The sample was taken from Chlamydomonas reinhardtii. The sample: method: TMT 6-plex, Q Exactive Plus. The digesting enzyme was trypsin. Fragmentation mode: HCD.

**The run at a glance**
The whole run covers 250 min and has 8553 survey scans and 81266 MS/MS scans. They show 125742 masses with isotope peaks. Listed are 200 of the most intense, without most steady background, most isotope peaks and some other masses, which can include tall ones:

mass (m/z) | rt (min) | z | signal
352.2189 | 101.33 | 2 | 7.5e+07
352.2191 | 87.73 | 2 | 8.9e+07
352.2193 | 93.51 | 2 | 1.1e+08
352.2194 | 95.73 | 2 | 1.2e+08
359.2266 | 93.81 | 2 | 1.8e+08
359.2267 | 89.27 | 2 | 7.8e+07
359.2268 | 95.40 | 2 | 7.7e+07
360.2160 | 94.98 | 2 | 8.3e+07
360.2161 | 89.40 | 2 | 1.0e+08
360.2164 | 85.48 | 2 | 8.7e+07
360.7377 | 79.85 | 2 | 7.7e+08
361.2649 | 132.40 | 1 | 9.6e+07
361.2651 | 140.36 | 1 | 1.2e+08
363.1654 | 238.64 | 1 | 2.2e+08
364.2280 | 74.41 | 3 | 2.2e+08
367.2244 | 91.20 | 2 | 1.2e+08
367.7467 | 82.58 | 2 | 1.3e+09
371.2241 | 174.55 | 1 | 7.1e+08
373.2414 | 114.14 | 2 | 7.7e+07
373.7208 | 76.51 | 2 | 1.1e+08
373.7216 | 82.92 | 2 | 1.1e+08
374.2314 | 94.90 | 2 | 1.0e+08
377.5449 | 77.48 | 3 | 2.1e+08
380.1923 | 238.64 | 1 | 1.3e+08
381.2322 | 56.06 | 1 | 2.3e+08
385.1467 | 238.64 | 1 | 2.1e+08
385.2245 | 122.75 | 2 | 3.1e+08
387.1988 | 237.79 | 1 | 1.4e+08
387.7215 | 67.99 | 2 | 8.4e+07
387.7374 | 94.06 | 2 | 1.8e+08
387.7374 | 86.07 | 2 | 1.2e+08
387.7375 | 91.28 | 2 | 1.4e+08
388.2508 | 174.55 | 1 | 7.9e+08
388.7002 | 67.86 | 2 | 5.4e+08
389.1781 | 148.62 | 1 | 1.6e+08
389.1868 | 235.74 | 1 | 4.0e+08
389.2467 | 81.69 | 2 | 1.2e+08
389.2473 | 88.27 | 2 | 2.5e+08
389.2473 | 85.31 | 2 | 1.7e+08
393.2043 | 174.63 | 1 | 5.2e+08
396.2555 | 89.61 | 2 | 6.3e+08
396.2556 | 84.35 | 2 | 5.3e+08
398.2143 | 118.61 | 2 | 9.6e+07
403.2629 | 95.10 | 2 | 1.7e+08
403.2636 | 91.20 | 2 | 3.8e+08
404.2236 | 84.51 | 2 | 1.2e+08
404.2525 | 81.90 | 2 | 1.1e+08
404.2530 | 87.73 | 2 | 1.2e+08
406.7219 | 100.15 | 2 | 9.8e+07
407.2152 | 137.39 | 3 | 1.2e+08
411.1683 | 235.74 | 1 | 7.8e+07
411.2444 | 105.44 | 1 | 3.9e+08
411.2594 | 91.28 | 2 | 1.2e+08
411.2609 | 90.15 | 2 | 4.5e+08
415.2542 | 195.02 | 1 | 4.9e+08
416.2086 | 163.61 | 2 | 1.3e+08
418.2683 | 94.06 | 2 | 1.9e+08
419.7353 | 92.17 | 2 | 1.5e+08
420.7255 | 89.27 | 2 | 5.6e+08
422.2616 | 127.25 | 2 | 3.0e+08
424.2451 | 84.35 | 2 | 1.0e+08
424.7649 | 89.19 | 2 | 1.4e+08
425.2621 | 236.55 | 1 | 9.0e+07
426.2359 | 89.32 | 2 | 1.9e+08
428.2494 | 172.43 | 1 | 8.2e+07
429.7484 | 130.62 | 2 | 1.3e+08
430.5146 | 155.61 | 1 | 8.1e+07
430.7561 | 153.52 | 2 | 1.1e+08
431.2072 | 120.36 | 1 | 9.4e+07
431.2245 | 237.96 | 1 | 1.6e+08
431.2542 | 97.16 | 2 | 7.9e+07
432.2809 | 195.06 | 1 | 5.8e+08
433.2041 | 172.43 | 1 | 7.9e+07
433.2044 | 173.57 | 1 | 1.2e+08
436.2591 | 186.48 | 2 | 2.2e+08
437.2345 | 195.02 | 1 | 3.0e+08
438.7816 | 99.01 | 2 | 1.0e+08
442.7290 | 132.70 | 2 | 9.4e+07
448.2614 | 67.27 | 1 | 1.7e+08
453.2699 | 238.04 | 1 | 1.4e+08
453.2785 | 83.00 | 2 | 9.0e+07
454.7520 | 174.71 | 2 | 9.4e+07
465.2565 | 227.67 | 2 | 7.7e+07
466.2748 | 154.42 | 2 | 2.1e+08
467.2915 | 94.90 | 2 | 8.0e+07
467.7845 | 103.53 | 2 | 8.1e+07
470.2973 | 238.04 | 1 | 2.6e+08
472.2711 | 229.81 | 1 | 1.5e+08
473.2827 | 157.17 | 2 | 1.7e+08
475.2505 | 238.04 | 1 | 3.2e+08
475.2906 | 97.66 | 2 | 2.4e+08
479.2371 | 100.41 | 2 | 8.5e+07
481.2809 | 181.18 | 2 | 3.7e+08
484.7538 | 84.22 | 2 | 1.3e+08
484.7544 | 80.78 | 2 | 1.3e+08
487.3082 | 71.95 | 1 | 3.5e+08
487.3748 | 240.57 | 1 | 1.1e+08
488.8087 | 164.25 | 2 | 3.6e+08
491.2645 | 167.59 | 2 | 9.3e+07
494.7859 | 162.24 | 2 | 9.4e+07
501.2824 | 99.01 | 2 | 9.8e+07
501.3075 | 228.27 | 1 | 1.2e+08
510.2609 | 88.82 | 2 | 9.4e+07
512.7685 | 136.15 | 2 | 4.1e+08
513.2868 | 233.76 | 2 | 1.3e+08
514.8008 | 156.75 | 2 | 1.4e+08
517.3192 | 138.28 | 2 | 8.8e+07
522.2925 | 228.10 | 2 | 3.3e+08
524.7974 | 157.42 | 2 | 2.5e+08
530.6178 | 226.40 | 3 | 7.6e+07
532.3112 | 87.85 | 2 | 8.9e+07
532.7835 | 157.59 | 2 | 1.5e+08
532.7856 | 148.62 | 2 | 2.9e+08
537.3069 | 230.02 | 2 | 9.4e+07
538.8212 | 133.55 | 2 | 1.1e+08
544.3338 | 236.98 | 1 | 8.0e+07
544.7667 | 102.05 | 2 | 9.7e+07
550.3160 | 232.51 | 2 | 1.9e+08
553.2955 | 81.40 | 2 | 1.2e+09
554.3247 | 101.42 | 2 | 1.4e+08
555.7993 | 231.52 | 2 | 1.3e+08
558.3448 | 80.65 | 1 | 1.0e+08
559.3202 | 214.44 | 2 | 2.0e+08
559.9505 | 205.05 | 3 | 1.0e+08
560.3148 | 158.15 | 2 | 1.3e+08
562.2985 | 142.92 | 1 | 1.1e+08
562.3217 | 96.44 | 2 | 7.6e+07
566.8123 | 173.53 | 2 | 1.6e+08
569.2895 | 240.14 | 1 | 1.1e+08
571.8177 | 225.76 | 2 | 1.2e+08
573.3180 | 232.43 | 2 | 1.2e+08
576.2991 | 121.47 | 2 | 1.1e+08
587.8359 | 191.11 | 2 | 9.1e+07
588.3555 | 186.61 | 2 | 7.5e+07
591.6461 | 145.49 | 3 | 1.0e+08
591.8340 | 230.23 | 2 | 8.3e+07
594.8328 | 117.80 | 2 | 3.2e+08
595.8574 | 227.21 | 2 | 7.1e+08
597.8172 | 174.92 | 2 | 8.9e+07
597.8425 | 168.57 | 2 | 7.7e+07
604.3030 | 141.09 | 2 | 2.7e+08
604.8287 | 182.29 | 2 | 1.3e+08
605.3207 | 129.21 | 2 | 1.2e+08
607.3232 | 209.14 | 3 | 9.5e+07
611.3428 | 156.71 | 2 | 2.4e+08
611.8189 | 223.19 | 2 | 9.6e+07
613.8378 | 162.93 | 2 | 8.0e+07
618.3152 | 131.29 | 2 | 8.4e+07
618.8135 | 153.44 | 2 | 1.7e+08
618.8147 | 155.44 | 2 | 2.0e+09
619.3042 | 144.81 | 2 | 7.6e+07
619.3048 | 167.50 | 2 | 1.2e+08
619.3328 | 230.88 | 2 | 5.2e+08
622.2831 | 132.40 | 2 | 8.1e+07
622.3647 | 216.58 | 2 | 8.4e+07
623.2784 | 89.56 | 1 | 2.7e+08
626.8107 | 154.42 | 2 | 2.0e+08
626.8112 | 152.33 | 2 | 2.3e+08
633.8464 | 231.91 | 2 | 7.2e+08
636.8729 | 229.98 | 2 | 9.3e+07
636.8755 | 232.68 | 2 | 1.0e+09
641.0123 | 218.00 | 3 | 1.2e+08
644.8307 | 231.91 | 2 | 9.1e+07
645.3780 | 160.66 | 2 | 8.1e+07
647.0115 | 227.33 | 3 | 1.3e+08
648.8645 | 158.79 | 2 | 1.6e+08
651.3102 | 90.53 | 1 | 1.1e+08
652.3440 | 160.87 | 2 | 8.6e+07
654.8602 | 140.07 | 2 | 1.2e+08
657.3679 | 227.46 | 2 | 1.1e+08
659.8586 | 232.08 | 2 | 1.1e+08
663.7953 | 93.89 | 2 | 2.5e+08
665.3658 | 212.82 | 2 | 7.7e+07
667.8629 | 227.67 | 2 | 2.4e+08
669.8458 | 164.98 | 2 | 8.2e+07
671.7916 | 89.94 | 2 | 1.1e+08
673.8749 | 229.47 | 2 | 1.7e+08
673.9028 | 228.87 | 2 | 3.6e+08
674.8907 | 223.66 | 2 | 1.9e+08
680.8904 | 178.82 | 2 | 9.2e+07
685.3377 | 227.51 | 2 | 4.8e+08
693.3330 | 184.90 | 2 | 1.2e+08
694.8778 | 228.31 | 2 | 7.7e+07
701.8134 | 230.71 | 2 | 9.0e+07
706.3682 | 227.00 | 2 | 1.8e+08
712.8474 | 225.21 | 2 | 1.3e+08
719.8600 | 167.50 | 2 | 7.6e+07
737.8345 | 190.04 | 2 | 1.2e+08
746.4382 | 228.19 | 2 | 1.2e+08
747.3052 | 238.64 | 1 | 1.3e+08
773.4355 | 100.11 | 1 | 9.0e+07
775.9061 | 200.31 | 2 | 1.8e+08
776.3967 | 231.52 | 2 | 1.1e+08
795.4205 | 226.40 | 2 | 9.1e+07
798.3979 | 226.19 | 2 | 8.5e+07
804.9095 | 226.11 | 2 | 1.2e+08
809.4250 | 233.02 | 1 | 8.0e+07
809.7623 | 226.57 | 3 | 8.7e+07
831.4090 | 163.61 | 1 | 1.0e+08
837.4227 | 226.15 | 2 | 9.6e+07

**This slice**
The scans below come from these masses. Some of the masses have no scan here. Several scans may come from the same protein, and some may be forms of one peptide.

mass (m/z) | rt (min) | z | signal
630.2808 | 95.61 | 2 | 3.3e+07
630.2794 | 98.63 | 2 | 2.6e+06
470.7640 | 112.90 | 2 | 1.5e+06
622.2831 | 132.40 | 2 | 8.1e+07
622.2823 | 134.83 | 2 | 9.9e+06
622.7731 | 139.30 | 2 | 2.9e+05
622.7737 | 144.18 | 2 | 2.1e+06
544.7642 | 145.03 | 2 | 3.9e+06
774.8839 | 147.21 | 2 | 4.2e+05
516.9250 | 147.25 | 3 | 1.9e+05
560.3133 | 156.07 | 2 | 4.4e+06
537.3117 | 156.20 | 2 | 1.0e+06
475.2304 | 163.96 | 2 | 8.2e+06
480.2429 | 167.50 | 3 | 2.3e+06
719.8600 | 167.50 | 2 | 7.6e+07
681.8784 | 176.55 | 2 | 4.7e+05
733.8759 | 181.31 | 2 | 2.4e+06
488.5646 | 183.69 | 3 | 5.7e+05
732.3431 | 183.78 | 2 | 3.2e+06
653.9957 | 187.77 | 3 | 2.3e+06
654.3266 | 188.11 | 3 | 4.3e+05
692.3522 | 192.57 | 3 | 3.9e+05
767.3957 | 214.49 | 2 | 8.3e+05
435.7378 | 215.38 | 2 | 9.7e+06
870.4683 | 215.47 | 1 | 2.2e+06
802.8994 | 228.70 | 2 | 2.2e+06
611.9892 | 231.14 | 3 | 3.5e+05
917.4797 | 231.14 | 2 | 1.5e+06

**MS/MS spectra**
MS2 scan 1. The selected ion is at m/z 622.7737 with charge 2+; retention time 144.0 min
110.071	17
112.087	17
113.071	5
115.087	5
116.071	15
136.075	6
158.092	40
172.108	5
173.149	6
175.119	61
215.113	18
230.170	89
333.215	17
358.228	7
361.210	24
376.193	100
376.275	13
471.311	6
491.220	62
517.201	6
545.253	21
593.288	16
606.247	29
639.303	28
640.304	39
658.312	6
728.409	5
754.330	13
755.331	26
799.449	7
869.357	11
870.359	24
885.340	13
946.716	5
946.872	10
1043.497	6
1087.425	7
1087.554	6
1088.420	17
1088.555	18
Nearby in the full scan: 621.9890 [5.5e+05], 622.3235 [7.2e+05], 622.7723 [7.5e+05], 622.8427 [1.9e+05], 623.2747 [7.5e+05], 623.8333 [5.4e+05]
Fragment ions: [(175.119, "y1 +R"), (376.193, "y4 +GSG"), (491.220, "y5 +D"), (606.247, "y6 +N[Deamidated]"), (361.210, "b1 +[TMT6plex]-M"), (639.303, "b3 +YD"), (754.330, "b4 +N[Deamidated]"), (869.357, "b5 +D"), (158.092, "y1-17"), (215.113, "y2-17"), (333.215, "a1"), (112.087, "imm. R-17"), (136.075, "imm. Y"), (230.170, "cleaved tag")]
Proposed peptides:
#1 [TMT6plex]-MYDN[Deamidated]DGSGR | 99%
Source protein: EF-hand domain-containing protein (CHLRE_10g466650v5, A8I1S7)

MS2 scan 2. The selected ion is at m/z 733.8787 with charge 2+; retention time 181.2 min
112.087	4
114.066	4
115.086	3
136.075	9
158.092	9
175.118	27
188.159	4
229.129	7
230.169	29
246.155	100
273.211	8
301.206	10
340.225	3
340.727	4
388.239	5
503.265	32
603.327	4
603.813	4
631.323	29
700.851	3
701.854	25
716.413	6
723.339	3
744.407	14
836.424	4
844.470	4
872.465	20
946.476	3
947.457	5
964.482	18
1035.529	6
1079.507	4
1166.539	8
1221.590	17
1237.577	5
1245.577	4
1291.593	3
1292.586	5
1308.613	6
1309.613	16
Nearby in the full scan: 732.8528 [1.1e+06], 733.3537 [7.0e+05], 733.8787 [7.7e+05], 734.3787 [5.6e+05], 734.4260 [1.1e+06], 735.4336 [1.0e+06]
Fragment ions: [(175.118, "y1 +R"), (246.155, "y2 +A"), (723.339, "y6"), (836.424, "y7 +L"), (964.482, "y8 +Q"), (1079.507, "y9 +D"), (1166.539, "y10 +S"), (301.206, "b1 +[TMT6plex]-A"), (388.239, "b2 +S"), (503.265, "b3 +D"), (631.323, "b4 +Q"), (744.407, "b5 +L"), (872.465, "b6 +Q"), (1035.529, "b7 +Y"), (1221.590, "b9 +AD"), (158.092, "y1-17"), (229.129, "y2-17"), (946.476, "y8-18"), (947.457, "y8-17"), (273.211, "a1"), (603.327, "a4"), (716.413, "a5"), (844.470, "a6"), (112.087, "imm. R-17"), (136.075, "imm. Y"), (230.169, "cleaved tag")]
Proposed peptides:
#1 [TMT6plex]-ASDQLQYADAR | 99%
Source protein: cyclin-dependent kinase (FLS1, X5CMX9)

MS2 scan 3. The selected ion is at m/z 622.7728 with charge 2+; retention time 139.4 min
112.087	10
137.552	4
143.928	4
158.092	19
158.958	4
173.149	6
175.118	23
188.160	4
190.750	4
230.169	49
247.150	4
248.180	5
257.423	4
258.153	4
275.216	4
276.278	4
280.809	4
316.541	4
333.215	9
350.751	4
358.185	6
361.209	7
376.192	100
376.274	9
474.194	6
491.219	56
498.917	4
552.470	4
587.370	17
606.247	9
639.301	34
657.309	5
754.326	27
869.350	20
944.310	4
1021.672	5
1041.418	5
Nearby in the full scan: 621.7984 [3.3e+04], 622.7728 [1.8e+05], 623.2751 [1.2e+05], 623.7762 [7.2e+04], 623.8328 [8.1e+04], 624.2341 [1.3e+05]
Same precursor as scan 1, but 5 min earlier. Recurring here: that scan's b1, b3, b4, b5, y1, y4, y5 and y6.
Fragment ions: [(175.118, "y1 +R"), (376.192, "y4 +GSG"), (491.219, "y5 +D"), (606.247, "y6 +N[Deamidated]"), (361.209, "b1 +[TMT6plex]-M"), (639.301, "b3 +YD"), (754.326, "b4 +N[Deamidated]"), (869.350, "b5 +D"), (158.092, "y1-17"), (358.185, "y4-18"), (474.194, "y5-17"), (333.215, "a1"), (112.087, "imm. R-17"), (230.169, "cleaved tag")]
Proposed peptides:
#1 [TMT6plex]-MYDN[Deamidated]DGSGR | 98%
Source protein: EF-hand domain-containing protein (CHLRE_10g466650v5, A8I1S7)

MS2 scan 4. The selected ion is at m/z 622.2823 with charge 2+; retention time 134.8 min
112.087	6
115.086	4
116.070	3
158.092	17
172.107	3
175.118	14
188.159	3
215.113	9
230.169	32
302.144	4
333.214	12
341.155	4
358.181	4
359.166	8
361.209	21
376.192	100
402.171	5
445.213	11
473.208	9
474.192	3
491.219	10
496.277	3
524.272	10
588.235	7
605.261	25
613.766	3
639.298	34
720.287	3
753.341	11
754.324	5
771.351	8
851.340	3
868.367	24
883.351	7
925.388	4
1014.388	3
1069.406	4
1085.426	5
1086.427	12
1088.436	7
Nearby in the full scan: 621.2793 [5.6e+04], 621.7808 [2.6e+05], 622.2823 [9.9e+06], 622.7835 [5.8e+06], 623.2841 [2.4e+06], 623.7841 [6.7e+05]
Against scan 3, this peptide measures about 0.98 Da lighter. Shared peaks include scan 3's b1, b3, y1, y4 and y5. Shifted by that mass: scan 3's b4 to 753.341, b5 to 868.367, y6 to 605.261.
Fragment ions: [(175.118, "y1 +R"), (376.192, "y4 +GSG"), (491.219, "y5 +D"), (605.261, "y6 +N"), (720.287, "y7 +D"), (883.351, "y8 +Y"), (361.209, "b1 +[TMT6plex]-M"), (524.272, "b2 +Y"), (639.298, "b3 +D"), (753.341, "b4 +N"), (868.367, "b5 +D"), (925.388, "b6 +G"), (158.092, "y1-17"), (215.113, "y2-17"), (302.144, "y3-17"), (358.181, "y4-18"), (359.166, "y4-17"), (473.208, "y5-18"), (474.192, "y5-17"), (588.235, "y6-17"), (851.340, "b5-17"), (333.214, "a1"), (496.277, "a2"), (613.766, "precursor-17(2+)"), (112.087, "imm. R-17"), (230.169, "cleaved tag")]
Proposed peptides:
#1 [TMT6plex]-MYDNDGSGR | 99%
Source protein: EF-hand domain-containing protein (CHLRE_10g466650v5, A8I1S7)

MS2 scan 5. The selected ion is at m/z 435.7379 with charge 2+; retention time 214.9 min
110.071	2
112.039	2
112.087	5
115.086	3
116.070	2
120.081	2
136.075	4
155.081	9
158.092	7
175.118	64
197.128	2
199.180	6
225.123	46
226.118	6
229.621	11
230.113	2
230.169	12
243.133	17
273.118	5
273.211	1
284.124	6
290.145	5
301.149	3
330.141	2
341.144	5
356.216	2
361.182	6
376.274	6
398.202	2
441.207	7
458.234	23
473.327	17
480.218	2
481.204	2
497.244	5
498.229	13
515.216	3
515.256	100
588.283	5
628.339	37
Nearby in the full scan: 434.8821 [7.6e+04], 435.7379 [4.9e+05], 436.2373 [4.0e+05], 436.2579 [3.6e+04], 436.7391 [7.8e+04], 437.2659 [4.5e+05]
Fragment ions: [(175.118, "y1 +R"), (290.145, "y2 +D"), (361.182, "y3 +A"), (458.234, "y4 +P"), (229.621, "y4(2+)"), (515.256, "y5 +G"), (628.339, "y6 +L"), (243.133, "b2 +[Acetyl]-SI"), (356.216, "b3 +L"), (158.092, "y1-17"), (273.118, "y2-17"), (441.207, "y4-17"), (497.244, "y5-18"), (498.229, "y5-17"), (225.123, "b2-18"), (155.081, "GP internal"), (226.118, "GPA internal"), (284.124, "PAD internal"), (341.144, "GPAD internal"), (112.087, "imm. R-17")]
Proposed peptides:
#1 [Acetyl]-SILGPADR | 99%
Source protein: Uncharacterized protein (CHLRE_03g200950v5, A8IXN7)

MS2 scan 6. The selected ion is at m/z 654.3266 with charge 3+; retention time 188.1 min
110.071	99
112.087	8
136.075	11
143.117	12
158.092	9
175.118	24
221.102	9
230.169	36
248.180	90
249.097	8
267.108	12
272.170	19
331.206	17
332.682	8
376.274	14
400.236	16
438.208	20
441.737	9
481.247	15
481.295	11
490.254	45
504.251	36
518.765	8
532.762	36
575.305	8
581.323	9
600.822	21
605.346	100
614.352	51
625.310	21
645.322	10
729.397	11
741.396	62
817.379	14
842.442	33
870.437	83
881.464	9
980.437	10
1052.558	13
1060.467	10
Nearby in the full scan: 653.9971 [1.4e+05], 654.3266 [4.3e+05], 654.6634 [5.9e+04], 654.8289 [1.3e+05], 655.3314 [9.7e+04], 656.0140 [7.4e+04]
Fragment ions: [(175.118, "y1 +R"), (331.206, "y3 +VG"), (817.379, "y8"), (980.437, "y9 +Y"), (581.323, "b3 +[TMT6plex]-HVD"), (881.464, "b6 +TAQ"), (158.092, "y1-17"), (332.682, "b4-18(2+)"), (110.071, "imm. H"), (112.087, "imm. R-17"), (136.075, "imm. Y"), (230.169, "cleaved tag")]
Proposed peptides:
#1 [TMT6plex]-HVDTAQVYGNEADVGR via the M+1 peak | 75%
Source protein: NADP-dependent oxidoreductase domain-containing protein (CHLRE_16g692800v5, A8JBH9), if the peptide is right

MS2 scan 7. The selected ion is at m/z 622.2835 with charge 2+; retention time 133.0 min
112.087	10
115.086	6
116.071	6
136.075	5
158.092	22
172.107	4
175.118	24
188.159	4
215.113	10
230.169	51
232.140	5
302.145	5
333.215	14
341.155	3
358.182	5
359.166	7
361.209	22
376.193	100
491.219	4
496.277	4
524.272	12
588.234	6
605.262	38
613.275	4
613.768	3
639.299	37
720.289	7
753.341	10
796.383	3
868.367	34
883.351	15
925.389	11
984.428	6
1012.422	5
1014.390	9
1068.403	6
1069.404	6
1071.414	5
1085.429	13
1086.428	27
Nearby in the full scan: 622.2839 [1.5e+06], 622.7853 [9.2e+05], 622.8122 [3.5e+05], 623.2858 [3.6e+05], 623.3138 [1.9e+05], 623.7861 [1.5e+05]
Same precursor as scan 4, but 2 min earlier. The peaks in common include scan 4's b5, b6, y1, y4, y5, y6, y7 and y8.
Fragment ions: [(175.118, "y1 +R"), (232.140, "y2 +G"), (376.193, "y4 +GS"), (491.219, "y5 +D"), (605.262, "y6 +N"), (720.289, "y7 +D"), (883.351, "y8 +Y"), (361.209, "b1 +[TMT6plex]-M"), (524.272, "b2 +Y"), (639.299, "b3 +D"), (753.341, "b4 +N"), (868.367, "b5 +D"), (925.389, "b6 +G"), (1012.422, "b7 +S"), (158.092, "y1-17"), (215.113, "y2-17"), (302.145, "y3-17"), (358.182, "y4-18"), (359.166, "y4-17"), (588.234, "y6-17"), (333.215, "a1"), (496.277, "a2"), (984.428, "a7"), (613.275, "precursor-18(2+)"), (613.768, "precursor-17(2+)"), (112.087, "imm. R-17"), (136.075, "imm. Y"), (230.169, "cleaved tag")]
Proposed peptides:
#1 [TMT6plex]-MYDNDGSGR | 99%
Source protein: EF-hand domain-containing protein (CHLRE_10g466650v5, A8I1S7)

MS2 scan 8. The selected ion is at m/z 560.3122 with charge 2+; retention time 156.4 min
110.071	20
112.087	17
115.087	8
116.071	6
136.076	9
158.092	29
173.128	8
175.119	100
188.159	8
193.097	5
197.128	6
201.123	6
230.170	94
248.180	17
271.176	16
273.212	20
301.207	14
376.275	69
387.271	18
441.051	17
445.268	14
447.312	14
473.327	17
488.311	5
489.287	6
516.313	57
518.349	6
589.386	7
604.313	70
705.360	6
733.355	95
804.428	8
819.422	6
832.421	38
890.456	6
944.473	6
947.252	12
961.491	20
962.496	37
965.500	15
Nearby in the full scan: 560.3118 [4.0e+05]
Fragment ions: [(175.119, "y1 +R"), (387.271, "y3 +VL"), (516.313, "y4 +E"), (819.422, "y7 +TSD"), (301.207, "b1 +[TMT6plex]-A"), (489.287, "b3 +TS"), (604.313, "b4 +D"), (733.355, "b5 +E"), (832.421, "b6 +V"), (158.092, "y1-17"), (271.176, "y2-17"), (273.212, "a1"), (705.360, "a5"), (804.428, "a6"), (112.087, "imm. R-17"), (230.170, "cleaved tag")]
Proposed peptides:
#1 [TMT6plex]-ATSDEVLR | 99%
Source protein: cyclin-dependent kinase (FLS1, X5CMX9)

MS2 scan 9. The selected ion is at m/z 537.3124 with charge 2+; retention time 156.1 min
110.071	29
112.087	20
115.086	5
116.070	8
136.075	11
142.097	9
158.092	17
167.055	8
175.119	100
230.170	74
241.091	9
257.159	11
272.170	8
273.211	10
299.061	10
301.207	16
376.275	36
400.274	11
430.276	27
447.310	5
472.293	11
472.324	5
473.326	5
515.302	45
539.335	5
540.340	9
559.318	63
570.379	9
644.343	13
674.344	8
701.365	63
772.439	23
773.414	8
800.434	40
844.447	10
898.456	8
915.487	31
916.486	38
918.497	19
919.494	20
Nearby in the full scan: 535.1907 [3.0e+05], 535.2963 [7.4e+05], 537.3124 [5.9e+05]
Fragment ions: [(175.119, "y1 +R"), (430.276, "y4 +GVV"), (559.318, "y5 +E"), (674.344, "y6 +D"), (773.414, "y7 +V"), (301.207, "b1 +[TMT6plex]-A"), (400.274, "b2 +V"), (515.302, "b3 +D"), (644.343, "b4 +E"), (701.365, "b5 +G"), (800.434, "b6 +V"), (158.092, "y1-17"), (257.159, "y2-17"), (273.211, "a1"), (772.439, "a6"), (112.087, "imm. R-17"), (230.170, "cleaved tag")]
Proposed peptides:
#1 [TMT6plex]-AVDEGVVR | 99%
Source protein: Aminotransferase class V domain-containing protein (CHLRE_12g499600v5, A0A2K3D3B8)

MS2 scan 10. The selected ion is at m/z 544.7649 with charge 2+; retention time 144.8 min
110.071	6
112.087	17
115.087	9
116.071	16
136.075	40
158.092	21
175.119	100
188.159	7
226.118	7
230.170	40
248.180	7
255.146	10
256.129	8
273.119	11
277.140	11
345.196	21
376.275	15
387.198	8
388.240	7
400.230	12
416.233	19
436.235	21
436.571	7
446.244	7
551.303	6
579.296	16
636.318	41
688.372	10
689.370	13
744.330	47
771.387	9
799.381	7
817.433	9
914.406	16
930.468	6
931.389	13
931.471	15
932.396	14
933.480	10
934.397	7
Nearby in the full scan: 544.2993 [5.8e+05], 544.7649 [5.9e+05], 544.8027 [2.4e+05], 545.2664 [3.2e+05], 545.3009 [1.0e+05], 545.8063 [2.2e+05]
Fragment ions: [(175.119, "y1 +R"), (744.330, "y6"), (345.196, "b1 +[TMT6plex]-D"), (416.233, "b2 +A"), (579.296, "b3 +Y"), (636.318, "b4 +G"), (799.381, "b5 +Y"), (914.406, "b6 +D"), (158.092, "y1-17"), (273.119, "y2-17"), (388.240, "a2"), (551.303, "a3"), (771.387, "a5"), (112.087, "imm. R-17"), (136.075, "imm. Y"), (230.170, "cleaved tag")]
Proposed peptides:
#1 [TMT6plex]-DAYGYDR | 99%
Source protein: NADP-dependent oxidoreductase domain-containing protein (CHLRE_16g692800v5, A8JBH9)

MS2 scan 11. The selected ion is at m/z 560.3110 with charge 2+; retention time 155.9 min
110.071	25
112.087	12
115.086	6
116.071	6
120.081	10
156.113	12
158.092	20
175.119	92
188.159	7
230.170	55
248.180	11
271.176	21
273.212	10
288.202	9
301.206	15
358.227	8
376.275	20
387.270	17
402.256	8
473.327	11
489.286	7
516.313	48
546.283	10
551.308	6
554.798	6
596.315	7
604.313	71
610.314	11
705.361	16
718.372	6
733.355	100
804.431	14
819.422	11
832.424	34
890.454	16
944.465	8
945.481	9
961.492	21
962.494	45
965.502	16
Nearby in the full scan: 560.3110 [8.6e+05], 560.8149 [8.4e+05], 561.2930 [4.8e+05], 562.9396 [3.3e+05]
Same precursor as scan 8. The peaks in common include that scan's b3, b4, b5, b6, y1, y3, y4 and y7.
Fragment ions: [(175.119, "y1 +R"), (288.202, "y2 +L"), (387.270, "y3 +V"), (516.313, "y4 +E"), (718.372, "y6 +SD"), (819.422, "y7 +T"), (301.206, "b1 +[TMT6plex]-A"), (402.256, "b2 +T"), (489.286, "b3 +S"), (604.313, "b4 +D"), (733.355, "b5 +E"), (832.424, "b6 +V"), (158.092, "y1-17"), (271.176, "y2-17"), (273.212, "a1"), (705.361, "a5"), (804.431, "a6"), (551.308, "precursor-18(2+)"), (112.087, "imm. R-17"), (230.170, "cleaved tag")]
Proposed peptides:
#1 [TMT6plex]-ATSDEVLR | 90%
Source protein: cyclin-dependent kinase (FLS1, X5CMX9)

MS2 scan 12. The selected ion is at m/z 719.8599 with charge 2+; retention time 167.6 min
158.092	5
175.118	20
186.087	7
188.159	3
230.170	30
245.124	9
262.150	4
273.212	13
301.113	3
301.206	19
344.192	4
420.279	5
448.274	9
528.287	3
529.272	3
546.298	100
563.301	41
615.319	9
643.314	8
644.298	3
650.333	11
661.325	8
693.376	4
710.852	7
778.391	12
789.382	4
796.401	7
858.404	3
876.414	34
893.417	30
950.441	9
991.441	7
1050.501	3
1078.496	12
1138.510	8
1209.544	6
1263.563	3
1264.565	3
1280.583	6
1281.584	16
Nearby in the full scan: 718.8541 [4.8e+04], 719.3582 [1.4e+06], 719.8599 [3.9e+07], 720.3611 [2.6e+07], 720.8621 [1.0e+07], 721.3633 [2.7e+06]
Fragment ions: [(175.118, "y1 +R"), (262.150, "y2 +S"), (546.298, "y5 +GQV"), (661.325, "y6 +N[Deamidated]"), (789.382, "y8 +AG"), (876.414, "y9 +S"), (991.441, "y10 +D"), (1138.510, "y11 +F"), (301.206, "b1 +[TMT6plex]-A"), (448.274, "b2 +F"), (563.301, "b3 +D"), (650.333, "b4 +S"), (778.391, "b6 +AG"), (893.417, "b7 +N[Deamidated]"), (950.441, "b8 +G"), (1078.496, "b9 +Q"), (158.092, "y1-17"), (245.124, "y2-17"), (344.192, "y3-17"), (528.287, "y5-18"), (529.272, "y5-17"), (643.314, "y6-18"), (644.298, "y6-17"), (858.404, "y9-18"), (273.212, "a1"), (420.279, "a2"), (1050.501, "a9"), (710.852, "precursor-18(2+)"), (186.087, "GQ internal"), (301.113, "N[Deamidated]GQ internal"), (230.170, "cleaved tag")]
Proposed peptides:
#1 [TMT6plex]-AFDSAGN[Deamidated]GQVSR | 99%
Source protein: EF-hand domain-containing protein (CHLRE_10g466650v5, A8I1S7)

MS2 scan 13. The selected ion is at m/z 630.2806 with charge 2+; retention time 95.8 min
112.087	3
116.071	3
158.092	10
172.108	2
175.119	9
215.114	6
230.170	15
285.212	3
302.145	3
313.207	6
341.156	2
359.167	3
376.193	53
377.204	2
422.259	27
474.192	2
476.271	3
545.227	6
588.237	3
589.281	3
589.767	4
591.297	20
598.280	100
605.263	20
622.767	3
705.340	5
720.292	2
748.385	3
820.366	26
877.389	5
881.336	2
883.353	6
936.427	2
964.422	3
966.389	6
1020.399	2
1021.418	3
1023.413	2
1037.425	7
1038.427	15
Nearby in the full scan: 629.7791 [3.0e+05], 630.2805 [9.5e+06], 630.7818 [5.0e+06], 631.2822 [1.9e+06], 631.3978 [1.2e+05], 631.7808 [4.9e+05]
Relative to scan 7, the neutral mass is about 15.99 Da heavier. The peaks in common include that scan's y1, y4, y6, y7 and y8. Moved by the same mass: that scan's b1 to 377.204.
Fragment ions: [(175.119, "y1 +R"), (376.193, "y4 +GSG"), (605.263, "y6 +ND"), (720.292, "y7 +D"), (883.353, "y8 +Y"), (377.204, "b1 +[TMT6plex]-M[Oxidation]"), (158.092, "y1-17"), (215.114, "y2-17"), (302.145, "y3-17"), (359.167, "y4-17"), (474.192, "y5-17"), (588.237, "y6-17"), (476.271, "b2-64"), (591.297, "b3-64"), (705.340, "b4-64"), (820.366, "b5-64"), (877.389, "b6-64"), (964.422, "b7-64"), (598.280, "precursor-64(2+)"), (112.087, "imm. R-17"), (230.170, "cleaved tag")]
Proposed peptides:
#1 [TMT6plex]-M[Oxidation]YDNDGSGR | 99%
Source protein: EF-hand domain-containing protein (CHLRE_10g466650v5, A8I1S7)

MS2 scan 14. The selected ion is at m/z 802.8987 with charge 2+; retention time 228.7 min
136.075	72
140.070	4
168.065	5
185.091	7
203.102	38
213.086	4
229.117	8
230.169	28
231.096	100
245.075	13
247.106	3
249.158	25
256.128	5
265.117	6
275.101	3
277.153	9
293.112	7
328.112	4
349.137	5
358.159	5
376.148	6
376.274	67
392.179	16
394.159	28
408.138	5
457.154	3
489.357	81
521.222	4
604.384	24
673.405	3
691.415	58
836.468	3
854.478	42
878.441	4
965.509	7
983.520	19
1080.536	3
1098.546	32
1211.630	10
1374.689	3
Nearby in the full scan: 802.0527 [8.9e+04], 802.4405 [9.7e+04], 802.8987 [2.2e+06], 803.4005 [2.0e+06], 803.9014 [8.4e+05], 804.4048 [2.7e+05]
Fragment ions: [(376.274, "y1 +K[TMT6plex]"), (489.357, "y2 +I"), (604.384, "y3 +D"), (691.415, "y4 +S"), (854.478, "y5 +Y"), (983.520, "y6 +E"), (1098.546, "y7 +D"), (1211.630, "y8 +L"), (1374.689, "y9 +Y"), (231.096, "b2 +TE"), (394.159, "b3 +Y"), (673.405, "y4-18"), (836.468, "y5-18"), (965.509, "y6-18"), (1080.536, "y7-18"), (213.086, "b2-18"), (376.148, "b3-18"), (203.102, "a2"), (229.117, "LD internal"), (245.075, "DE internal"), (249.158, "YL-28 internal"), (265.117, "EY-28 internal"), (275.101, "EY-18 internal"), (277.153, "YL internal"), (293.112, "EY internal"), (358.159, "LDE internal"), (392.179, "YLD internal"), (408.138, "DEY internal"), (521.222, "EYLD internal"), (136.075, "imm. Y"), (230.169, "cleaved tag")]
Proposed peptides:
#1 TEYLDEYSDIK[TMT6plex] | 99%
Source protein: Uncharacterized protein (CHLRE_03g200950v5, A8IXN7)

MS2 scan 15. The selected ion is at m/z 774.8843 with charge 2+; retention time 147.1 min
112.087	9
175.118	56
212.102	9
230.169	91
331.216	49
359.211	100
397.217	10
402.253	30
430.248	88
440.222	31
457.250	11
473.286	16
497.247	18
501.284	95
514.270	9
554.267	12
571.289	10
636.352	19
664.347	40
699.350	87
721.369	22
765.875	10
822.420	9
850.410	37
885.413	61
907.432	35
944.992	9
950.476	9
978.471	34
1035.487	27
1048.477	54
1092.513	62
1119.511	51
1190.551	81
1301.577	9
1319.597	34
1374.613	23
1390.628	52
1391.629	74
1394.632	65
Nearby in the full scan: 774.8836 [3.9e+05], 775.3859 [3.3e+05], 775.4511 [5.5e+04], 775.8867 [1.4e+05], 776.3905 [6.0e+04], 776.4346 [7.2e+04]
Fragment ions: [(175.118, "y1 +R"), (457.250, "y5"), (514.270, "y6 +G"), (571.289, "y7 +G"), (699.350, "y9 +GA"), (885.413, "y11 +GE"), (1048.477, "y12 +Y"), (1119.511, "y13 +A"), (1190.551, "y14 +A"), (359.211, "b1 +[TMT6plex]-E"), (430.248, "b2 +A"), (501.284, "b3 +A"), (664.347, "b4 +Y"), (721.369, "b5 +G"), (850.410, "b6 +E"), (907.432, "b7 +G"), (978.471, "b8 +A"), (1035.487, "b9 +G"), (1092.513, "b10 +G"), (440.222, "y5-17"), (497.247, "y6-17"), (554.267, "y7-17"), (331.216, "a1"), (402.253, "a2"), (473.286, "a3"), (636.352, "a4"), (822.420, "a6"), (950.476, "a8"), (765.875, "precursor-18(2+)"), (212.102, "GGP internal"), (112.087, "imm. R-17"), (230.169, "cleaved tag")]
Proposed peptides:
#1 [TMT6plex]-EAAYGEGAGGPGGAR | 99%
Source protein: Uncharacterized protein (CHLRE_12g484450v5, A0A2K3D1Q4)

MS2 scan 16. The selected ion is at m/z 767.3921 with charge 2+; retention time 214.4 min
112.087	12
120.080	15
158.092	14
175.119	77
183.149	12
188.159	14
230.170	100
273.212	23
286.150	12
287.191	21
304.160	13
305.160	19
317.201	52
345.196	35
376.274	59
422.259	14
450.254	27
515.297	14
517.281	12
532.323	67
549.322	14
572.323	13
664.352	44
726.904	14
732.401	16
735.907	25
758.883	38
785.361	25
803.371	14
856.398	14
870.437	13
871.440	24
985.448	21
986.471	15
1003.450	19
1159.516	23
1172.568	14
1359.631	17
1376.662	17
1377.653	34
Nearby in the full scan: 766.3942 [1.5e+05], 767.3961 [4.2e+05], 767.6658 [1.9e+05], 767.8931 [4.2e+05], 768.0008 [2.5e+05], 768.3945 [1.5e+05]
Fragment ions: [(376.274, "y1 +K[TMT6plex]"), (870.437, "y5"), (287.191, "b1 +[TMT6plex]-G"), (450.254, "b2 +Y"), (549.322, "b3 +V"), (664.352, "b4 +D"), (422.259, "a2"), (758.883, "precursor-17(2+)"), (230.170, "cleaved tag")]
Proposed peptides:
#1 [TMT6plex]-GYVDYSQ[Deamidated]DK[TMT6plex] | 95%
Source protein: EF-hand domain-containing protein (CHLRE_10g466650v5, A8I1S7)

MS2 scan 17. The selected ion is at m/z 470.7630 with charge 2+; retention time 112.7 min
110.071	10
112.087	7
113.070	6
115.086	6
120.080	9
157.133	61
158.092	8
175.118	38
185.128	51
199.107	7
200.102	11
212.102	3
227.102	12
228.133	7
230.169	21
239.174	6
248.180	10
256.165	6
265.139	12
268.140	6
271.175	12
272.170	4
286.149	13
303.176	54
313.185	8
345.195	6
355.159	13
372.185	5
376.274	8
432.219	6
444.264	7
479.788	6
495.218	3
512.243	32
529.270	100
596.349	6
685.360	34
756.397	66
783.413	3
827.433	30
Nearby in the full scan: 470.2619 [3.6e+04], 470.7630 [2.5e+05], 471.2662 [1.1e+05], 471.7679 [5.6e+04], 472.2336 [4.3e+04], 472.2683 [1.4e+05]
Fragment ions: [(175.118, "y1 +R"), (303.176, "y2 +Q"), (432.219, "y3 +E"), (529.270, "y4 +P"), (265.139, "y4(2+)"), (685.360, "y6 +GV"), (756.397, "y7 +A"), (827.433, "y8 +A"), (185.128, "b2 +LA"), (256.165, "b3 +A"), (313.185, "b4 +G"), (158.092, "y1-17"), (286.149, "y2-17"), (512.243, "y4-17"), (157.133, "a2"), (199.107, "PE-28 internal"), (200.102, "AAG internal"), (227.102, "PE internal"), (228.133, "AGV internal"), (355.159, "PEQ internal"), (112.087, "imm. R-17")]
Proposed peptides:
#1 LAAGVPEQR | 99%
Source protein: Uncharacterized protein (CHLRE_03g200950v5, A8IXN7)

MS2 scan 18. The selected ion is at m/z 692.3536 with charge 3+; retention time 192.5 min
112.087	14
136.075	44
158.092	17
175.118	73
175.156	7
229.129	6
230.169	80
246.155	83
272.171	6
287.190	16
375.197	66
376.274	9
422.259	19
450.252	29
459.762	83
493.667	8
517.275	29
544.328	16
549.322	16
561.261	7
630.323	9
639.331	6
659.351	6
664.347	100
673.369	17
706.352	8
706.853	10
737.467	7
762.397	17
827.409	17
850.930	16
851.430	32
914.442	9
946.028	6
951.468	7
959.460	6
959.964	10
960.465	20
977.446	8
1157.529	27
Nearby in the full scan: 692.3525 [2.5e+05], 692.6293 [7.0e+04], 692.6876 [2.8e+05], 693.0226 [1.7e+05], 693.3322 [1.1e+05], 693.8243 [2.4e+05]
Compared with scan 16, the neutral mass is about 541.27 Da heavier. Recurring here: that scan's b1, b2, b3 and b4.
Fragment ions: [(175.118, "y1 +R"), (246.155, "y2 +A"), (375.197, "y3 +E"), (561.261, "y5 +AD"), (459.762, "y6(2+) +K[TMT6plex]"), (517.275, "y7(2+) +D"), (706.352, "y10(2+) +YSQ"), (287.190, "b1 +[TMT6plex]-G"), (450.252, "b2 +Y"), (549.322, "b3 +V"), (664.347, "b4 +D"), (827.409, "b5 +Y"), (914.442, "b6 +S"), (1157.529, "b8 +QD"), (850.930, "b11(2+) +K[TMT6plex]AD"), (158.092, "y1-17"), (229.129, "y2-17"), (422.259, "a2"), (544.328, "DK[TMT6plex]A internal"), (659.351, "DK[TMT6plex]AD internal"), (673.369, "K[TMT6plex]ADE internal"), (112.087, "imm. R-17"), (136.075, "imm. Y"), (230.169, "cleaved tag"), (706.853, "y10(2+) 13C")]
Proposed peptides:
#1 [TMT6plex]-GYVDYSQDK[TMT6plex]ADEAR | 99%
Source protein: EF-hand domain-containing protein (CHLRE_10g466650v5, A8I1S7)

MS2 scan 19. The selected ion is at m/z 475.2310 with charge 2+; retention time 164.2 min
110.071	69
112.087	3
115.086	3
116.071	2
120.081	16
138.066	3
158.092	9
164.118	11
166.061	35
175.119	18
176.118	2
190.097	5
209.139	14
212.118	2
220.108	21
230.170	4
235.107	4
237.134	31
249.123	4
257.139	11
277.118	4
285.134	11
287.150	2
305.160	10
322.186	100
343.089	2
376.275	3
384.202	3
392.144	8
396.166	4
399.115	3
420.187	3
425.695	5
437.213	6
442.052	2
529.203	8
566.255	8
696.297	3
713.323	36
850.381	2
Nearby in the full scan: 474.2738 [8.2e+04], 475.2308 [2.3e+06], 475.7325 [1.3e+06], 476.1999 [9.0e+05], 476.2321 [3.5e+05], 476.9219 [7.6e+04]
Fragment ions: [(175.119, "y1 +R"), (322.186, "y2 +F"), (437.213, "y3 +D"), (566.255, "y4 +E"), (713.323, "y5 +F"), (850.381, "y6 +H"), (425.695, "y6(2+)"), (237.134, "b2 +VH"), (384.202, "b3 +F"), (158.092, "y1-17"), (305.160, "y2-17"), (420.187, "y3-17"), (696.297, "y5-17"), (209.139, "a2"), (249.123, "FE-28 internal"), (257.139, "HF-28 internal"), (277.118, "FE internal"), (285.134, "HF internal"), (392.144, "FED internal"), (529.203, "HFED internal"), (110.071, "imm. H"), (112.087, "imm. R-17"), (120.081, "imm. F")]
Proposed peptides:
#1 VHFEDFR | 99%
Source protein: EF-hand domain-containing protein (CHLRE_10g466650v5, A8I1S7)

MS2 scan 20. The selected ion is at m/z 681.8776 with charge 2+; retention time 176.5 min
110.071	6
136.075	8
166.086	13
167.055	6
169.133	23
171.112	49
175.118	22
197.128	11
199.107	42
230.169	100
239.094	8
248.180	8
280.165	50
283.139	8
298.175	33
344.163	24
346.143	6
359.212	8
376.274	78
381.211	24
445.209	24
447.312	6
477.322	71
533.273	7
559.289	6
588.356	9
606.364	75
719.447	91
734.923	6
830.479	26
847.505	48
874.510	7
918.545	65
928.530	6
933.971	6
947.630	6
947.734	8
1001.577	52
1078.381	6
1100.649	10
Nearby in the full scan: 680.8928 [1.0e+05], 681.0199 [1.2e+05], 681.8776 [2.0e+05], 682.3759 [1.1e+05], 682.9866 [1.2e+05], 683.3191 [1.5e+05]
Fragment ions: [(376.274, "y1 +K[TMT6plex]"), (477.322, "y2 +T"), (606.364, "y3 +E"), (719.447, "y4 +L"), (847.505, "y5 +Q"), (918.545, "y6 +A"), (199.107, "b2 +TP"), (298.175, "b3 +V"), (445.209, "b4 +M[Oxidation]"), (588.356, "y3-18"), (830.479, "y5-17"), (1001.577, "y7-64"), (1100.649, "y8-64"), (280.165, "b3-18"), (381.211, "b4-64"), (171.112, "a2"), (169.133, "PV-28 internal"), (197.128, "PV internal"), (344.163, "PVM[Oxidation] internal"), (230.169, "cleaved tag")]
Proposed peptides:
#1 TPVM[Oxidation]AQLETK[TMT6plex] | 99%
Source protein: EF-hand domain-containing protein (CHLRE_10g466650v5, A8I1S7)

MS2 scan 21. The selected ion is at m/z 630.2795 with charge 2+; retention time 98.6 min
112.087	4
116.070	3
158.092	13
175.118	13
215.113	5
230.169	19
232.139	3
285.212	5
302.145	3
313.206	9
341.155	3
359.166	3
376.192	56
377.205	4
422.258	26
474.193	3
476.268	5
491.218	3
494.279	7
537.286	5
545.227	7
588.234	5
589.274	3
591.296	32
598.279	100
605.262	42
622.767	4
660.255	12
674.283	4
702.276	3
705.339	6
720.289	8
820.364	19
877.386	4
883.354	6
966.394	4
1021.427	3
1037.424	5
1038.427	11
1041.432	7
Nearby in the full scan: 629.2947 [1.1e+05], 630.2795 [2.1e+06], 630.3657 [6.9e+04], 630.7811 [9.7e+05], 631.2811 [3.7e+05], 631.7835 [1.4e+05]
The same precursor as scan 13, but 3 min later. Shared peaks include scan 13's b1, y1, y4, y6, y7 and y8.
Fragment ions: [(175.118, "y1 +R"), (232.139, "y2 +G"), (376.192, "y4 +GS"), (491.218, "y5 +D"), (605.262, "y6 +N"), (720.289, "y7 +D"), (883.354, "y8 +Y"), (377.205, "b1 +[TMT6plex]-M[Oxidation]"), (158.092, "y1-17"), (215.113, "y2-17"), (302.145, "y3-17"), (359.166, "y4-17"), (474.193, "y5-17"), (588.234, "y6-17"), (702.276, "y7-18"), (476.268, "b2-64"), (591.296, "b3-64"), (705.339, "b4-64"), (820.364, "b5-64"), (877.386, "b6-64"), (598.279, "precursor-64(2+)"), (112.087, "imm. R-17"), (230.169, "cleaved tag")]
Proposed peptides:
#1 [TMT6plex]-M[Oxidation]YDNDGSGR | 99%
Source protein: EF-hand domain-containing protein (CHLRE_10g466650v5, A8I1S7)

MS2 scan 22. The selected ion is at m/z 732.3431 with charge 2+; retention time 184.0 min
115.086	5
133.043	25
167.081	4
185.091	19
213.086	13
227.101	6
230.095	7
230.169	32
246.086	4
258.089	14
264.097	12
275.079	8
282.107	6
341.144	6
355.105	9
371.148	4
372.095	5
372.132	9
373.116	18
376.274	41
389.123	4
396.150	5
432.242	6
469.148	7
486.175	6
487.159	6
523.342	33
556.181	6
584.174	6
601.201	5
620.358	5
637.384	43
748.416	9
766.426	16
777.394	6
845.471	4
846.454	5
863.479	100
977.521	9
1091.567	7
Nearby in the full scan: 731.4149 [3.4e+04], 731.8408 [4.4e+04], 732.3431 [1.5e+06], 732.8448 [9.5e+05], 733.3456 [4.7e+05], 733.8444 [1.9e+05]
Fragment ions: [(376.274, "y1 +K[TMT6plex]"), (523.342, "y2 +F"), (637.384, "y3 +N"), (766.426, "y4 +E"), (863.479, "y5 +P"), (432.242, "y5(2+)"), (977.521, "y6 +N"), (1091.567, "y7 +N"), (213.086, "b2 +DP"), (373.116, "b3 +C[Carbamidomethyl]"), (487.159, "b4 +N"), (601.201, "b5 +N"), (620.358, "y3-17"), (748.416, "y4-18"), (845.471, "y5-18"), (846.454, "y5-17"), (355.105, "b3-18"), (469.148, "b4-18"), (584.174, "b5-17"), (185.091, "a2"), (227.101, "PE internal"), (230.095, "PC[Carbamidomethyl]-28 internal"), (258.089, "PC[Carbamidomethyl] internal"), (275.079, "C[Carbamidomethyl]N internal"), (341.144, "NPE internal"), (372.132, "PC[Carbamidomethyl]N internal"), (389.123, "C[Carbamidomethyl]NN internal"), (486.175, "PC[Carbamidomethyl]NN internal"), (133.043, "imm. C(cam)"), (230.169, "cleaved tag")]
Proposed peptides:
#1 DPC[Carbamidomethyl]NNPENFK[TMT6plex] | 99%
Source protein: EF-hand domain-containing protein (CHLRE_10g466650v5, A8I1S7)

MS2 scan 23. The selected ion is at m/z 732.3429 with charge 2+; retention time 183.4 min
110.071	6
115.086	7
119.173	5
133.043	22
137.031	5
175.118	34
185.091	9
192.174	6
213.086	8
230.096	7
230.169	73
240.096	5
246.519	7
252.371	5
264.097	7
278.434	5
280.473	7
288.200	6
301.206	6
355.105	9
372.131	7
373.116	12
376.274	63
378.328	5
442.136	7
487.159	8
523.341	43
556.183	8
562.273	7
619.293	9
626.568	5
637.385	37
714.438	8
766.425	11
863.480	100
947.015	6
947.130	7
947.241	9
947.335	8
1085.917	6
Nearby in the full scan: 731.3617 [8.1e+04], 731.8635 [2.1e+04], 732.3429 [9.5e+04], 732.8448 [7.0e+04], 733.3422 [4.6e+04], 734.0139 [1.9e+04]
The same precursor as scan 22. The peaks in common include that scan's b2, b3, b4, y1, y2, y3, y4 and y5.
Fragment ions: [(376.274, "y1 +K[TMT6plex]"), (523.341, "y2 +F"), (637.385, "y3 +N"), (766.425, "y4 +E"), (863.480, "y5 +P"), (213.086, "b2 +DP"), (373.116, "b3 +C[Carbamidomethyl]"), (487.159, "b4 +N"), (355.105, "b3-18"), (185.091, "a2"), (372.131, "PC[Carbamidomethyl]N internal"), (133.043, "imm. C(cam)"), (230.169, "cleaved tag")]
Proposed peptides:
#1 DPC[Carbamidomethyl]NNPENFK[TMT6plex] | 99%
Source protein: EF-hand domain-containing protein (CHLRE_10g466650v5, A8I1S7)

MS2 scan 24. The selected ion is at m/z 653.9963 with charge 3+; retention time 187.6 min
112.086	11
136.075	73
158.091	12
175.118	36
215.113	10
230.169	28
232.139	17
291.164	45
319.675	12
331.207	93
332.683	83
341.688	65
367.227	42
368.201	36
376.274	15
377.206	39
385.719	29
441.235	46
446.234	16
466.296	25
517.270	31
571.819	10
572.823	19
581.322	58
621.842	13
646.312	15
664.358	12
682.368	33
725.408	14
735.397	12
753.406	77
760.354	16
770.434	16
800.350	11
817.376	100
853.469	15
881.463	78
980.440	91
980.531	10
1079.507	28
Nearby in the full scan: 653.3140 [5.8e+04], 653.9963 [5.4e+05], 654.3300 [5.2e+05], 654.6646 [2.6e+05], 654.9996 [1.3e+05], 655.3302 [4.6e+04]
Fragment ions: [(175.118, "y1 +R"), (232.139, "y2 +G"), (331.207, "y3 +V"), (446.234, "y4 +D"), (517.270, "y5 +A"), (646.312, "y6 +E"), (760.354, "y7 +N"), (817.376, "y8 +G"), (980.440, "y9 +Y"), (1079.507, "y10 +V"), (367.227, "b1 +[TMT6plex]-H"), (466.296, "b2 +V"), (581.322, "b3 +D"), (291.164, "b3(2+)"), (682.368, "b4 +T"), (341.688, "b4(2+)"), (753.406, "b5 +A"), (377.206, "b5(2+)"), (881.463, "b6 +Q"), (441.235, "b6(2+)"), (980.531, "b7 +V"), (158.091, "y1-17"), (215.113, "y2-17"), (800.350, "y8-17"), (664.358, "b4-18"), (332.683, "b4-18(2+)"), (735.397, "b5-18"), (368.201, "b5-18(2+)"), (725.408, "a5"), (853.469, "a6"), (112.086, "imm. R-17"), (136.075, "imm. Y"), (230.169, "cleaved tag")]
Proposed peptides:
#1 [TMT6plex]-HVDTAQVYGNEADVGR | 99%
Source protein: NADP-dependent oxidoreductase domain-containing protein (CHLRE_16g692800v5, A8JBH9)

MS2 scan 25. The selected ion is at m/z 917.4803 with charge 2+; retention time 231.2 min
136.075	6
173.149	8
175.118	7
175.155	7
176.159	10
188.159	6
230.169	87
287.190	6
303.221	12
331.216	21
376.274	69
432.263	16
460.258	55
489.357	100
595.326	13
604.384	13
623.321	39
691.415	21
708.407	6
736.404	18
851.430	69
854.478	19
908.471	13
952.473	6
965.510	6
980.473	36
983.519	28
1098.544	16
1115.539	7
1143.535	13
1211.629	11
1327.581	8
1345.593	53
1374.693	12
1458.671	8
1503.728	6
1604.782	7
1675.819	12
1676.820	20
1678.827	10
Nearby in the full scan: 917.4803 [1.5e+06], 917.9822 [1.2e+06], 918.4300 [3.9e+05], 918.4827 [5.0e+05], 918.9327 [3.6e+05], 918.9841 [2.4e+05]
Compared with scan 14, the neutral mass is about 229.16 Da heavier. The peaks in common include scan 14's y2, y3, y4, y5, y6, y7, y8 and y9. Moved by the same mass: that scan's b2 to 460.258, b3 to 623.321.
Fragment ions: [(376.274, "y1 +K[TMT6plex]"), (489.357, "y2 +I"), (604.384, "y3 +D"), (691.415, "y4 +S"), (854.478, "y5 +Y"), (983.519, "y6 +E"), (1098.544, "y7 +D"), (1211.629, "y8 +L"), (1374.693, "y9 +Y"), (1503.728, "y10 +E"), (331.216, "b1 +[TMT6plex]-T"), (460.258, "b2 +E"), (623.321, "b3 +Y"), (736.404, "b4 +L"), (851.430, "b5 +D"), (980.473, "b6 +E"), (1143.535, "b7 +Y"), (1345.593, "b9 +SD"), (1458.671, "b10 +I"), (965.510, "y6-18"), (1327.581, "b9-18"), (303.221, "a1"), (432.263, "a2"), (595.326, "a3"), (708.407, "a4"), (952.473, "a6"), (1115.539, "a7"), (908.471, "precursor-18(2+)"), (136.075, "imm. Y"), (230.169, "cleaved tag")]
Proposed peptides:
#1 [TMT6plex]-TEYLDEYSDIK[TMT6plex] | 99%
Source protein: Uncharacterized protein (CHLRE_03g200950v5, A8IXN7)

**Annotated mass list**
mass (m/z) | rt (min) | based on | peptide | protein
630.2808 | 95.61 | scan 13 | [TMT6plex]-M[Oxidation]YDNDGSGR | EF-hand domain-containing protein (A8I1S7)
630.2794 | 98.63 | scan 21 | [TMT6plex]-M[Oxidation]YDNDGSGR | EF-hand domain-containing protein (A8I1S7)
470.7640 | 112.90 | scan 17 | LAAGVPEQR | Uncharacterized protein (A8IXN7)
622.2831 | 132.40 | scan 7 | [TMT6plex]-MYDNDGSGR | EF-hand domain-containing protein (A8I1S7)
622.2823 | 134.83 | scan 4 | [TMT6plex]-MYDNDGSGR | EF-hand domain-containing protein (A8I1S7)
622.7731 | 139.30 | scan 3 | [TMT6plex]-MYDN[Deamidated]DGSGR | EF-hand domain-containing protein (A8I1S7)
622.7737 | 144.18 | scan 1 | [TMT6plex]-MYDN[Deamidated]DGSGR | EF-hand domain-containing protein (A8I1S7)
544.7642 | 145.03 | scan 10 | [TMT6plex]-DAYGYDR | NADP-dependent oxidoreductase domain-containing protein (A8JBH9)
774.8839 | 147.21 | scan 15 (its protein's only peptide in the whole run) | [TMT6plex]-EAAYGEGAGGPGGAR | Uncharacterized protein (A0A2K3D1Q4) (rests on one peptide)
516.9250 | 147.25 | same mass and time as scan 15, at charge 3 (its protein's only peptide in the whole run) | [TMT6plex]-EAAYGEGAGGPGGAR | Uncharacterized protein (A0A2K3D1Q4) (rests on one peptide)
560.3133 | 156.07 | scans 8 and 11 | [TMT6plex]-ATSDEVLR | FLS1
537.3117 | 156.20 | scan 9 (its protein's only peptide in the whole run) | [TMT6plex]-AVDEGVVR | Aminotransferase class V domain-containing protein (A0A2K3D3B8) (rests on one peptide)
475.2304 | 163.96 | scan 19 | VHFEDFR | EF-hand domain-containing protein (A8I1S7)
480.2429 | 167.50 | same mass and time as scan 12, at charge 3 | [TMT6plex]-AFDSAGN[Deamidated]GQVSR | EF-hand domain-containing protein (A8I1S7)
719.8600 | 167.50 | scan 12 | [TMT6plex]-AFDSAGN[Deamidated]GQVSR | EF-hand domain-containing protein (A8I1S7)
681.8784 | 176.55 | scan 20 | TPVM[Oxidation]AQLETK[TMT6plex] | EF-hand domain-containing protein (A8I1S7)
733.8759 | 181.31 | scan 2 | [TMT6plex]-ASDQLQYADAR | FLS1
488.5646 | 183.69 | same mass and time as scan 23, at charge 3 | DPC[Carbamidomethyl]NNPENFK[TMT6plex] | EF-hand domain-containing protein (A8I1S7)
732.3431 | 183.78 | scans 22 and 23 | DPC[Carbamidomethyl]NNPENFK[TMT6plex] | EF-hand domain-containing protein (A8I1S7)
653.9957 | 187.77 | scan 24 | [TMT6plex]-HVDTAQVYGNEADVGR | NADP-dependent oxidoreductase domain-containing protein (A8JBH9)
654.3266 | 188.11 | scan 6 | [TMT6plex]-HVDTAQVYGNEADVGR via the M+1 peak (uncertain) | NADP-dependent oxidoreductase domain-containing protein (A8JBH9), if the peptide is right
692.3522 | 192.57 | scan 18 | [TMT6plex]-GYVDYSQDK[TMT6plex]ADEAR | EF-hand domain-containing protein (A8I1S7)
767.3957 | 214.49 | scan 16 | [TMT6plex]-GYVDYSQ[Deamidated]DK[TMT6plex] | EF-hand domain-containing protein (A8I1S7)
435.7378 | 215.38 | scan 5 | [Acetyl]-SILGPADR | Uncharacterized protein (A8IXN7)
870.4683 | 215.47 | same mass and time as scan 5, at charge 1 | [Acetyl]-SILGPADR | Uncharacterized protein (A8IXN7)
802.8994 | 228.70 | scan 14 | TEYLDEYSDIK[TMT6plex] | Uncharacterized protein (A8IXN7)
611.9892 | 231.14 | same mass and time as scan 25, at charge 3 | [TMT6plex]-TEYLDEYSDIK[TMT6plex] | Uncharacterized protein (A8IXN7)
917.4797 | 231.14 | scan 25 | [TMT6plex]-TEYLDEYSDIK[TMT6plex] | Uncharacterized protein (A8IXN7)

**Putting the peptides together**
- Scans 1, 3, 4, 7, 12, 13, 16, 18, 19, 20, 21, 22 and 23: 7 peptides of EF-hand domain-containing protein (CHLRE_10g466650v5, A8I1S7). These scans cover residues 34-43, 66-75, 193-208, 258-271 and 296-307 of its 352 residues.
- Scans 2, 8 and 11: 2 peptides of cyclin-dependent kinase (FLS1, X5CMX9). These scans cover residues 285-292 and 522-532 of its 1271 residues.
- Scans 5, 14, 17 and 25: 3 peptides of Uncharacterized protein (CHLRE_03g200950v5, A8IXN7). These scans cover residues 2-9 and 28-47 of its 139 residues.
- Scans 10 and 24: 2 peptides of NADP-dependent oxidoreductase domain-containing protein (CHLRE_16g692800v5, A8JBH9). These scans cover residues 43-58 and 79-85 of its 274 residues. Scan 6 may belong here too.